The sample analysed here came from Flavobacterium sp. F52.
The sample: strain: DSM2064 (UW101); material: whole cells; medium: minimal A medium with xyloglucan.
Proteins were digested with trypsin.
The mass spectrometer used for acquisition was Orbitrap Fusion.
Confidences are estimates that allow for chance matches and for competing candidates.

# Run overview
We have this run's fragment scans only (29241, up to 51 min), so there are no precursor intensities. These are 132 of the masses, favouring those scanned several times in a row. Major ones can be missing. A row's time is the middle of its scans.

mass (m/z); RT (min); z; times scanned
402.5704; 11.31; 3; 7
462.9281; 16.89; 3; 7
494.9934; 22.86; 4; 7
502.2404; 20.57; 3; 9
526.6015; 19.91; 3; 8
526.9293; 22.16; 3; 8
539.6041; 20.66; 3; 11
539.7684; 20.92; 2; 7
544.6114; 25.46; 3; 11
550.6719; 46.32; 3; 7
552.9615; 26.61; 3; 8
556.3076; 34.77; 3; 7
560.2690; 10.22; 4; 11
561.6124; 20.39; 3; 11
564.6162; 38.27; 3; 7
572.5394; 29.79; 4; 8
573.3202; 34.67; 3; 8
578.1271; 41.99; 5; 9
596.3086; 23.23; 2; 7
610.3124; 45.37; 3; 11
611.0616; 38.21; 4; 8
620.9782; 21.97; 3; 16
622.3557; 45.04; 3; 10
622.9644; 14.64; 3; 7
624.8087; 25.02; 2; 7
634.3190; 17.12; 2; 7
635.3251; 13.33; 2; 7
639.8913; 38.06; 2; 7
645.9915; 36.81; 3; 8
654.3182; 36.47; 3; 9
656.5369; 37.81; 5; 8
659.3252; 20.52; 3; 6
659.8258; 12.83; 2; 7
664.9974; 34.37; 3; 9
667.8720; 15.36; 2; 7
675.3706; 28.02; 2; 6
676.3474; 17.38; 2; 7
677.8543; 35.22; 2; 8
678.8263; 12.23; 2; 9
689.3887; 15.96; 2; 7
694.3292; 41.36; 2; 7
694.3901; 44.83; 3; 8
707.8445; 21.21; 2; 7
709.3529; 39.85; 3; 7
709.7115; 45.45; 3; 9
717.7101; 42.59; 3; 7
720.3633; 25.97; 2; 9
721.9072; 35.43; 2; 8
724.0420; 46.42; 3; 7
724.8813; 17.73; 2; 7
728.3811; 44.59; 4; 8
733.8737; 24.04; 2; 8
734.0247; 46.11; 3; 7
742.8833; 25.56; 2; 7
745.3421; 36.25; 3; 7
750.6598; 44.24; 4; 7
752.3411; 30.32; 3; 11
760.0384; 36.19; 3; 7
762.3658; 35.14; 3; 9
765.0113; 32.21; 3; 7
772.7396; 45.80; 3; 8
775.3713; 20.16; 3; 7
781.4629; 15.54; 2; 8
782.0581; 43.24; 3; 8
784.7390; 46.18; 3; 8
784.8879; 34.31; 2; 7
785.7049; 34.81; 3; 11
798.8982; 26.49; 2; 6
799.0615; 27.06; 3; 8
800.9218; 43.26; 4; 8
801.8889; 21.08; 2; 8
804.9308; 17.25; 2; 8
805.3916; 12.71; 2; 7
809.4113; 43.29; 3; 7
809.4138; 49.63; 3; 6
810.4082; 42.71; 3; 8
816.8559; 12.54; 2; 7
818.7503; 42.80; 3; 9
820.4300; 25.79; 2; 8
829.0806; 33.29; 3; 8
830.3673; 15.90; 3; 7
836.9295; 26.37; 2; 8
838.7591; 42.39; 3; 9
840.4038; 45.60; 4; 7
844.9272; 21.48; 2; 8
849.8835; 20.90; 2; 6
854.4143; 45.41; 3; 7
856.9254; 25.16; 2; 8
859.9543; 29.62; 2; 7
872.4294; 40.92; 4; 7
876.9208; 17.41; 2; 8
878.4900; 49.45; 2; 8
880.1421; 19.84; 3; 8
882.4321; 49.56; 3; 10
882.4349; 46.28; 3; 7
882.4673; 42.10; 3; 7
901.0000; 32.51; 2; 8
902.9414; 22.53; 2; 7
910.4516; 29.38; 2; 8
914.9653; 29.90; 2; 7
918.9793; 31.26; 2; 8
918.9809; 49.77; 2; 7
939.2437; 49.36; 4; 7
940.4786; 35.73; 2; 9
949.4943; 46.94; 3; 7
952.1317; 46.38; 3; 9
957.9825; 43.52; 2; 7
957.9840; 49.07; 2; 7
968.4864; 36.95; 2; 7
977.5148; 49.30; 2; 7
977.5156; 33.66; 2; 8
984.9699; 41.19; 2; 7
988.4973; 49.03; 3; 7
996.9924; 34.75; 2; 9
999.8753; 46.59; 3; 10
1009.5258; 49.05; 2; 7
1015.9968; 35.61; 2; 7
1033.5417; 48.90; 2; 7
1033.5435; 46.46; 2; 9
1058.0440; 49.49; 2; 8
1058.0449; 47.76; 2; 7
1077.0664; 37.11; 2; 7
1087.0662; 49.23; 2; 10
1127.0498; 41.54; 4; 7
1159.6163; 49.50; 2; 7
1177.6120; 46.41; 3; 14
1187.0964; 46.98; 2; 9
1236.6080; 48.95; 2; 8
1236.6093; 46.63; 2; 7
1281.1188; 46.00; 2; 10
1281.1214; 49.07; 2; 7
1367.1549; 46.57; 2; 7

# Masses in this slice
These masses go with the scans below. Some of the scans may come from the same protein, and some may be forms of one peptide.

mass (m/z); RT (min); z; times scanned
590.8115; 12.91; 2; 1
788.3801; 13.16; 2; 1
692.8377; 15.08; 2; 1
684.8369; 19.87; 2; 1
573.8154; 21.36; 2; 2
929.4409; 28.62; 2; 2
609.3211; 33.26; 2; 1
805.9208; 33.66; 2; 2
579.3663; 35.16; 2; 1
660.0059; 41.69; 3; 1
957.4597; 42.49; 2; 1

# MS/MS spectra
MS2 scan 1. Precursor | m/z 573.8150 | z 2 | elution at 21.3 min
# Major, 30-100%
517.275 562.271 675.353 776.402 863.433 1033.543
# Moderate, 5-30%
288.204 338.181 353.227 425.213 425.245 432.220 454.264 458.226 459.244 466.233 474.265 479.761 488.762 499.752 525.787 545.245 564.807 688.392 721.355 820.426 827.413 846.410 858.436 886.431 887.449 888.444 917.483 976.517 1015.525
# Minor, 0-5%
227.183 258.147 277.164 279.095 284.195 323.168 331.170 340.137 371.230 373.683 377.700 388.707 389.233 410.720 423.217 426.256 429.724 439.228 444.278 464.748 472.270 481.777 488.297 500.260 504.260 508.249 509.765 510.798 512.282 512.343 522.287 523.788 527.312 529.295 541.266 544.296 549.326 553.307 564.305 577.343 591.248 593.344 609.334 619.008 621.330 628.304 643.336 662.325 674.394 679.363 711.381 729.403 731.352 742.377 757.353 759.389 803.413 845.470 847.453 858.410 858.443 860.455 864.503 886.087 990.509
Peak annotations: 338.181 = y2+ +YR; 425.213 = y3+ +S; 562.271 = y4+ +H; 675.353 = y5+ +L; 776.402 = y6+ +T; 388.707 = y6++; 863.433 = y7+ +S; 432.220 = y7++; 976.517 = y8+ +I; 488.762 = y8++; 1033.543 = y9+ +G; 517.275 = y9++; 284.195 = b3+ +IGI; 371.230 = b4+ +S; 472.270 = b5+ +T; 545.245 = y4-NH3+; 846.410 = y7-NH3+; 423.217 = y7-H2O++; 479.761 = y8-H2O++; 1015.525 = y9-H2O+; 454.264 = b5-H2O+; 444.278 = a5+; 564.807 = parent-H2O++; 439.228 = internal STLH
Possible sequences:
#1 IGISTLHSYR, confident
Source protein: Glutamate synthase (NADH) large subunit (SAMN02927916_1754, A0ABY0LKX1, Flavobacterium anhuiense)

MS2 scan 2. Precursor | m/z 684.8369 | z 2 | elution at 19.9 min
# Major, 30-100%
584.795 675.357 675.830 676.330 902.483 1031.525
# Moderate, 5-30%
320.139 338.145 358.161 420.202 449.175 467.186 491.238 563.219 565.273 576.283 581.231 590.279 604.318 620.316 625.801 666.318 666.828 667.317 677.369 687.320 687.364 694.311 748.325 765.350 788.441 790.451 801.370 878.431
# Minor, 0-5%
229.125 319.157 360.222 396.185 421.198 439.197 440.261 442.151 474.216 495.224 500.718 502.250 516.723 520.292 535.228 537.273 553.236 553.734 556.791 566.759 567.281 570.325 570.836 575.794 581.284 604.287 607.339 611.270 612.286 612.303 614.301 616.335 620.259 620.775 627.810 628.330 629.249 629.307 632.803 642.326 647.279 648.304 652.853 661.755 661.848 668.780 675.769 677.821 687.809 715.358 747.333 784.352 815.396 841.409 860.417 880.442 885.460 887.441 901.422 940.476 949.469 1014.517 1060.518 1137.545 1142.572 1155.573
Peak annotations: 420.202 = y3+ +MNR; 491.238 = y4+ +A; 604.318 = y5+ +I; 675.357 = y6+ +A; 788.441 = y7+ +L; 902.483 = y8+ +N; 1031.525 = y9+ +E; 584.795 = y10++ +H; 620.316 = y11++ +A; 338.145 = b3+ +EAH; 467.186 = b4+ +E; 581.231 = b5+ +N; 694.311 = b6+ +L; 765.350 = b7+ +A; 878.431 = b8+ +I; 949.469 = b9+ +A; 885.460 = y8-NH3+; 575.794 = y10-H2O++; 576.283 = y10-NH3++; 449.175 = b4-H2O+; 563.219 = b5-H2O+; 747.333 = b7-H2O+; 748.325 = b7-NH3+; 860.417 = b8-H2O+; 553.236 = a5+; 666.318 = a6+; 675.830 = parent-H2O++; 676.330 = parent-H2O++ isotope
Possible sequences:
#1 EAHENLAIAMNR, confident
Source protein: Glutamate synthase (NADH) large subunit (SAMN02927916_1754, A0ABY0LKX1, Flavobacterium anhuiense)

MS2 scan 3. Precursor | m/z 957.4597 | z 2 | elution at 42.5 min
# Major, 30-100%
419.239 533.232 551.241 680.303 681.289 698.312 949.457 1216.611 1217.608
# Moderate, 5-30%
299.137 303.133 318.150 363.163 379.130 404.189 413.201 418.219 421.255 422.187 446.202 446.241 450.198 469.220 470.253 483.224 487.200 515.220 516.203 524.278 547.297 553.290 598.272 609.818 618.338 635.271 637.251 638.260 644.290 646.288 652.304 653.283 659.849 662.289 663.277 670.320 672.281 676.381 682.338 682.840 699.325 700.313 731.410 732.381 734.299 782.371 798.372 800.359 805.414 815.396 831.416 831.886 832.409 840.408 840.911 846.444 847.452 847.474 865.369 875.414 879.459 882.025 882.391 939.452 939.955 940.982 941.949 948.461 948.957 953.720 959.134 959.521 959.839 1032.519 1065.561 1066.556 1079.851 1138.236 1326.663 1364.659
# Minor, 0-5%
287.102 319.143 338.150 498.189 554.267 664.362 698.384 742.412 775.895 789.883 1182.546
Peak annotations: 419.239 = y3+ +PFR; 547.297 = y4+ +Q; 618.338 = y5+ +A; 731.410 = y6+ +L; 846.444 = y7+ +D; 1032.519 = y8+ +W; 1216.611 = y10+ +PS; 682.338 = y11++ +F; 789.883 = y13++ +NT; 840.408 = y14++ +T; 450.198 = b4+; 551.241 = b5+ +T; 698.312 = b6+ +F; 882.391 = b8+ +PS; 831.416 = y14-H2O++; 831.886 = y14-NH3++; 875.414 = y15-NH3++; 318.150 = b3-H2O+; 533.232 = b5-H2O+; 680.303 = b6-H2O+; 681.289 = b6-NH3+; 865.369 = b8-NH3+; 670.320 = a6+; 948.461 = parent-H2O++; 948.957 = parent-NH3++; 363.163 = internal NTF; 682.840 = y11++ isotope; 949.457 = parent-NH3++ isotope; 1217.608 = y10+ isotope
Possible sequences:
#1 FSTNTFPSWDLAQPFR, confident
Source protein: Glutamate synthase (NADH) large subunit (SAMN02927916_1754, A0ABY0LKX1, Flavobacterium anhuiense)

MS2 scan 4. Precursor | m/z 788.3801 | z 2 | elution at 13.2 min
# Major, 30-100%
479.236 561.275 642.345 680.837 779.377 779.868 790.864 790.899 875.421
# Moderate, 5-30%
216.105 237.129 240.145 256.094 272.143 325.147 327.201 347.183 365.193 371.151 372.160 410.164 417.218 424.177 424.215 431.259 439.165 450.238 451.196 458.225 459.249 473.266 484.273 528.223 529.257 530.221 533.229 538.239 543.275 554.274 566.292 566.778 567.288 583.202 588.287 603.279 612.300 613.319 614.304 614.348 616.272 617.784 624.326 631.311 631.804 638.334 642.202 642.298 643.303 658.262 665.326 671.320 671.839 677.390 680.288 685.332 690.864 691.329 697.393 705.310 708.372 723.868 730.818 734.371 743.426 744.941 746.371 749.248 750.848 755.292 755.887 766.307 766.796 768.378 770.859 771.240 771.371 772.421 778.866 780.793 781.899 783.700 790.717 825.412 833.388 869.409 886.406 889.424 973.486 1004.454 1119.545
Peak annotations: 533.229 = y4+; 705.310 = y6+ +TA; 875.421 = y8+ +GL; 1004.454 = y9+ +E; 566.778 = y10++ +K; 631.311 = y11++ +E; 680.837 = y12++ +V; 671.839 = y12-H2O++; 779.377 = parent-H2O++; 779.868 = parent-NH3++
Possible sequences:
#1 NTVEKEGLTAEDNR, confident

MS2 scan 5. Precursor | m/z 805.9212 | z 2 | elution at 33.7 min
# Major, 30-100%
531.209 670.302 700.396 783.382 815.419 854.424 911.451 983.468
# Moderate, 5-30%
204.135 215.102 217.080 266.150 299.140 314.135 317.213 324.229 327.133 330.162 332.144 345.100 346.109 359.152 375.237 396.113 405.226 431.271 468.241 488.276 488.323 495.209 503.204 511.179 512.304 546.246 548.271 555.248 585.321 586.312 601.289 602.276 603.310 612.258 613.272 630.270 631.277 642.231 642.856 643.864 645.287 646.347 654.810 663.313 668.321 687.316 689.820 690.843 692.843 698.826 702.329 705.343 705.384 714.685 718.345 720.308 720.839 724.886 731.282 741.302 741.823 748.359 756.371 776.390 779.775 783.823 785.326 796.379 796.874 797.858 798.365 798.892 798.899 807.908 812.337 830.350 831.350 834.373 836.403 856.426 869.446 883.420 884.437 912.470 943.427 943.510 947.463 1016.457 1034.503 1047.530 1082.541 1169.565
Peak annotations: 375.237 = y3+ +VTR; 488.323 = y4+ +L; 700.396 = y6+ +PD; 815.419 = y7+ +D; 943.510 = y8+ +K; 586.312 = y10++ +DL; 642.856 = y11++ +I; 327.133 = b2+ +YY; 555.248 = b4+ +ID; 668.321 = b5+ +L; 911.451 = b7+ +KD; 299.140 = a2+
Possible sequences:
#1 YYIDLKDPDLVTR, confident
Source protein: Glutamate synthase (NADH) large subunit (SAMN02927916_1754, A0ABY0LKX1, Flavobacterium anhuiense)
Likely also present: GDVDGSVEALSDSFSK, 2+, precursor 806.87. Ions: 468.241 = y4+; 630.270 = b7+; 670.302 = y6+; 783.382 = y7+; 830.350 = b9+; 854.424 = y8+; 943.427 = b10+; 983.468 = y9+; 1169.565 = y11+

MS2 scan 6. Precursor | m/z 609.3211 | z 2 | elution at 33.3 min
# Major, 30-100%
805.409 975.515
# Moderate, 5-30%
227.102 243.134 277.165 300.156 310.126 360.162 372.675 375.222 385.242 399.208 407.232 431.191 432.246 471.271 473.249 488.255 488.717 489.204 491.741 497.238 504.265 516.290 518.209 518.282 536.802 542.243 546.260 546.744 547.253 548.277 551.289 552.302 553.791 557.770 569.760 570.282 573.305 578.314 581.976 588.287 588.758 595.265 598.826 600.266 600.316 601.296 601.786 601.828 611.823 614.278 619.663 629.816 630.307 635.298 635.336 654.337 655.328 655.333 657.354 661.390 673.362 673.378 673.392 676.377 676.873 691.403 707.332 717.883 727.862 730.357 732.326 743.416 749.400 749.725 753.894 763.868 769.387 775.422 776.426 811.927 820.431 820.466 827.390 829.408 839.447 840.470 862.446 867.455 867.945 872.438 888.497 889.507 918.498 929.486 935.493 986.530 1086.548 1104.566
Peak annotations: 375.222 = y3+ +VEK; 504.265 = y4+ +E; 635.298 = y5+ +M; 805.409 = y7+ +GL; 918.498 = y8+ +I; 975.515 = y9+ +G; 488.255 = y9++; 1104.566 = y10+ +E; 243.134 = b2+ +IE; 300.156 = b3+ +G; 1086.548 = y10-H2O+; 600.316 = parent-H2O++; 431.191 = internal GLME
Possible sequences:
#1 IEGIGLMEVEK, confident
Source protein: Glutamate synthase (NADH) large subunit (SAMN02927916_1754, A0ABY0LKX1, Flavobacterium anhuiense)

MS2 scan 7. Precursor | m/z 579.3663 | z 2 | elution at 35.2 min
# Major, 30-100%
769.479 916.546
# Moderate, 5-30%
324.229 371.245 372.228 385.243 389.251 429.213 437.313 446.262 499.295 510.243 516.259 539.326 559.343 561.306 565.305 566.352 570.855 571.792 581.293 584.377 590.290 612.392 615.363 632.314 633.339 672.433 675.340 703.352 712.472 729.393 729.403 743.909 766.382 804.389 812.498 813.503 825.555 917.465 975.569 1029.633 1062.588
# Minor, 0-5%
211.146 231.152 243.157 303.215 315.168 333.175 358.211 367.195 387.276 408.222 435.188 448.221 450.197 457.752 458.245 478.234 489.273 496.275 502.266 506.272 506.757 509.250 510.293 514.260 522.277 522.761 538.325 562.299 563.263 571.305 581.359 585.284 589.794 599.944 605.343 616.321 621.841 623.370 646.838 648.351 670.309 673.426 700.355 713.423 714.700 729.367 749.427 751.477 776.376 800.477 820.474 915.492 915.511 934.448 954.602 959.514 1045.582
Peak annotations: 333.175 = y3+ +EGK; 446.262 = y4+ +L; 559.343 = y5+ +I; 672.433 = y6+ +I; 769.479 = y7+ +P; 385.243 = y7++; 916.546 = y8+ +F; 1029.633 = y9+ +L; 389.251 = b3+ +KLF; 712.472 = b6+ +PII; 825.555 = b7+ +L; 954.602 = b8+ +E; 315.168 = y3-H2O+; 751.477 = y7-H2O+; 371.245 = b3-H2O+; 372.228 = b3-NH3+; 570.855 = parent-NH3++; 324.229 = internal PII; 358.211 = internal LFP; 437.313 = internal PIIL; 566.352 = internal PIILE; 623.370 = internal PIILEG
Possible sequences:
#1 KLFPIILEGK, confident
Source protein: Glutamate synthase (NADH) large subunit (SAMN02927916_1754, A0ABY0LKX1, Flavobacterium anhuiense)

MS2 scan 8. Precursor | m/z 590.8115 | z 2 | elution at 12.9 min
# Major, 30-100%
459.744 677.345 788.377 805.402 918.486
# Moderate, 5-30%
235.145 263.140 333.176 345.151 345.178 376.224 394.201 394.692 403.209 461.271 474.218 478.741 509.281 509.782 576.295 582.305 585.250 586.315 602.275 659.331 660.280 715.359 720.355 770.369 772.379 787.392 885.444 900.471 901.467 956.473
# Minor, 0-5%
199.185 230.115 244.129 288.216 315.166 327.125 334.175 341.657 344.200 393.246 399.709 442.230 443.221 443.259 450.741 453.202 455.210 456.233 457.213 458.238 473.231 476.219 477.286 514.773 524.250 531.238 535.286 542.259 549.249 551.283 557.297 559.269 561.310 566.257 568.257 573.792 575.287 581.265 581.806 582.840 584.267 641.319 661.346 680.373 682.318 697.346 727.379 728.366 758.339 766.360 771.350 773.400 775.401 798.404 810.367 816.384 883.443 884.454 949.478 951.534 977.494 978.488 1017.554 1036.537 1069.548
Peak annotations: 333.176 = y3+ +EGK; 461.271 = y4+ +K; 576.295 = y5+ +D; 677.345 = y6+ +T; 805.402 = y7+ +Q; 403.209 = y7++; 918.486 = y8+ +I; 459.744 = y8++; 1017.554 = y9+ +V; 509.281 = y9++; 263.140 = b2+ +YV; 376.224 = b3+ +I; 720.355 = b6+ +QTD; 977.494 = b8+ +KE; 315.166 = y3-H2O+; 443.259 = y4-H2O+; 559.269 = y5-NH3+; 659.331 = y6-H2O+; 787.392 = y7-H2O+; 788.377 = y7-NH3+; 394.201 = y7-H2O++; 394.692 = y7-NH3++; 900.471 = y8-H2O+; 901.467 = y8-NH3+; 450.741 = y8-H2O++; 235.145 = a2+; 581.806 = parent-H2O++; 582.305 = parent-NH3++; 230.115 = internal QT; 244.129 = internal DK; 345.178 = internal TDK; 473.231 = internal QTDK; 474.218 = internal TDKE; 509.782 = y9++ isotope
Possible sequences:
#1 YVIQTDKEGK, confident

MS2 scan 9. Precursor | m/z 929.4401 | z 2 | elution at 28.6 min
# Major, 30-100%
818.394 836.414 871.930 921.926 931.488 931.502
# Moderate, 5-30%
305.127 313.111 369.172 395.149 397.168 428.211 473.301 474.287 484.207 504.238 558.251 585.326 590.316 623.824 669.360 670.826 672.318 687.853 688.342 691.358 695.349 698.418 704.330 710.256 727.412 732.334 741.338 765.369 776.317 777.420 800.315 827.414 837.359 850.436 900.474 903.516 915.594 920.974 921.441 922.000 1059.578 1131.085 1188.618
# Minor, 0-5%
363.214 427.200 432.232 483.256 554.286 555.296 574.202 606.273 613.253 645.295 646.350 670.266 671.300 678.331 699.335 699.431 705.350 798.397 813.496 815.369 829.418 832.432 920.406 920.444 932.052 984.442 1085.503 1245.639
Peak annotations: 818.394 = y7+; 931.488 = y8+ +L; 1059.578 = y9+ +K; 1188.618 = y10+ +E; 1245.639 = y11+ +G; 687.853 = y12++ +E; 836.414 = y15++ +PAE; 871.930 = y16++ +A; 484.207 = b5+; 613.253 = b6+ +E; 670.266 = b7+ +G; 827.414 = y15-H2O++; 920.444 = parent-H2O++; 428.211 = internal EALN
Possible sequences:
#1 DAPAEEGEKLSEEALNR, confident

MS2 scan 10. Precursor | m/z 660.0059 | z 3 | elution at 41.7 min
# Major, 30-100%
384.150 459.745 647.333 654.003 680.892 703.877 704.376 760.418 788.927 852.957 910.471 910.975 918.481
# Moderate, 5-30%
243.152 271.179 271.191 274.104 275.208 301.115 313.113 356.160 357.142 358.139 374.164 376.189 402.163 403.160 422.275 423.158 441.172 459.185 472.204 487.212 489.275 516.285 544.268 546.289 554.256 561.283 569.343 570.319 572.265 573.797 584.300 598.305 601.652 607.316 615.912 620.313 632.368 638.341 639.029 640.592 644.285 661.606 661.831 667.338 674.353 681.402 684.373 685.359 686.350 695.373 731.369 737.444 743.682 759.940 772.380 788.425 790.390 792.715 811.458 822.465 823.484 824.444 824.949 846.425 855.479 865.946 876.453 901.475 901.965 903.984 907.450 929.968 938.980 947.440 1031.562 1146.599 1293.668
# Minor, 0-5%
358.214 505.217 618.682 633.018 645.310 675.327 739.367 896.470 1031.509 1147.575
Peak annotations: 275.208 = y2+ +KK; 422.275 = y3+ +F; 569.343 = y4+ +F; 684.373 = y5+ +D; 918.481 = y7+ +PH; 459.745 = y7++; 1031.562 = y8+ +I; 516.285 = y8++; 1146.599 = y9+ +D; 573.797 = y9++; 1293.668 = y10+ +F; 647.333 = y10++; 703.877 = y11++ +L; 760.418 = y12++ +I; 788.927 = y13++ +G; 824.444 = y14++ +A; 852.957 = y15++ +G; 910.471 = y16++ +D; 607.316 = y16+++; 938.980 = y17++ +G; 274.104 = b3+ +TGD; 402.163 = b5+ +GA; 459.185 = b6+ +G; 572.265 = b7+ +I; 685.359 = b8+ +L; 947.440 = b10+ +FD; 901.475 = y16-H2O++; 901.965 = y16-NH3++; 929.968 = y17-H2O++; 313.113 = b4-H2O+; 384.150 = b5-H2O+; 441.172 = b6-H2O+; 554.256 = b7-H2O+; 667.338 = b8-H2O+; 907.450 = b17-H2O++; 374.164 = a5+; 544.268 = a7+; 654.003 = parent-H2O+++; 301.115 = internal GDGA; 376.189 = internal LFD; 644.285 = internal PHDFF; 772.380 = internal PHDFFK; 704.376 = y11++ isotope; 824.949 = y14++ isotope; 910.975 = y16++ isotope
Possible sequences:
#1 TGDGAGILFDIPHDFFKK, confident
Source protein: Glutamate synthase (NADH) large subunit (SAMN02927916_1754, A0ABY0LKX1, Flavobacterium anhuiense)

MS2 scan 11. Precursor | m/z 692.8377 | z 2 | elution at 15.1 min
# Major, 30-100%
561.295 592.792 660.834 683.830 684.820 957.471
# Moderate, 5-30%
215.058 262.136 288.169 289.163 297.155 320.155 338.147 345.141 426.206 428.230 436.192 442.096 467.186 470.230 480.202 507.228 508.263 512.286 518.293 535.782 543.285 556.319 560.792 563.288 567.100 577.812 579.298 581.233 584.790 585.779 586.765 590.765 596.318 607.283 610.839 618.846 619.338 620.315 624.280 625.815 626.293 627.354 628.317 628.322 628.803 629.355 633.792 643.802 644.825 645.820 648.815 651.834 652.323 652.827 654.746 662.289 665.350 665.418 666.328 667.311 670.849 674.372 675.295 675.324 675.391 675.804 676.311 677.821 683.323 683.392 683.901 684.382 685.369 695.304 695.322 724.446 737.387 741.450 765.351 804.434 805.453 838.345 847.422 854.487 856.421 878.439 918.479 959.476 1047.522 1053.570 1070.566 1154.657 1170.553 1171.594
Compared with scan 2, the neutral mass is about 16.00 Da heavier. Recurring here: that scan's b3+, b4+, b5+, b7+ and b8+. Shifted by that mass: scan 2's y3+ to 436.192, y4+ to 507.228, y5+ to 620.315, y7+ to 804.434, y8+ to 918.479.
Peak annotations: 289.163 = y2+ +NR; 436.192 = y3+ +M(+15.99); 507.228 = y4+ +A; 620.315 = y5+ +I; 804.434 = y7+ +LA; 918.479 = y8+ +N; 1047.522 = y9+ +E; 592.792 = y10++ +H; 628.317 = y11++ +A; 338.147 = b3+ +EAH; 467.186 = b4+ +E; 581.233 = b5+ +N; 765.351 = b7+ +LA; 878.439 = b8+ +I; 556.319 = y5-CH4SO+; 627.354 = y6-CH4SO+; 854.487 = y8-CH4SO+; 560.792 = y10-CH4SO++; 596.318 = y11-CH4SO++; 676.311 = b6-H2O+; 660.834 = parent-CH4SO++; 683.830 = parent-H2O++
Possible sequences:
#1 EAHENLAIAM(+15.99)NR, probable
Source protein: Glutamate synthase (NADH) large subunit (SAMN02927916_1754, A0ABY0LKX1, Flavobacterium anhuiense)

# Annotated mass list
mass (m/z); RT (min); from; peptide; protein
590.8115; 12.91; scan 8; YVIQTDKEGK; -
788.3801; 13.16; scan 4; NTVEKEGLTAEDNR; -
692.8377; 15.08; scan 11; EAHENLAIAM(+15.99)NR; Glutamate synthase (NADH) large subunit (A0ABY0LKX1)
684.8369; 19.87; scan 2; EAHENLAIAMNR; Glutamate synthase (NADH) large subunit (A0ABY0LKX1)
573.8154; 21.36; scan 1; IGISTLHSYR; Glutamate synthase (NADH) large subunit (A0ABY0LKX1)
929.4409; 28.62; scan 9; DAPAEEGEKLSEEALNR; -
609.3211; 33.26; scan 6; IEGIGLMEVEK; Glutamate synthase (NADH) large subunit (A0ABY0LKX1)
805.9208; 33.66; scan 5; YYIDLKDPDLVTR; Glutamate synthase (NADH) large subunit (A0ABY0LKX1)
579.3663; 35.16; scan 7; KLFPIILEGK; Glutamate synthase (NADH) large subunit (A0ABY0LKX1)
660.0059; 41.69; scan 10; TGDGAGILFDIPHDFFKK; Glutamate synthase (NADH) large subunit (A0ABY0LKX1)
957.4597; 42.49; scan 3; FSTNTFPSWDLAQPFR; Glutamate synthase (NADH) large subunit (A0ABY0LKX1)

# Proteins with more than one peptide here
- Scans 1, 2, 3, 5, 6, 7, 10 and 11: 7 peptides of Glutamate synthase (NADH) large subunit (SAMN02927916_1754, A0ABY0LKX1, Flavobacterium anhuiense). These scans cover residues 81-98, 233-245, 253-268, 304-313, 752-761, 787-797 and 912-923 of its 1529 residues.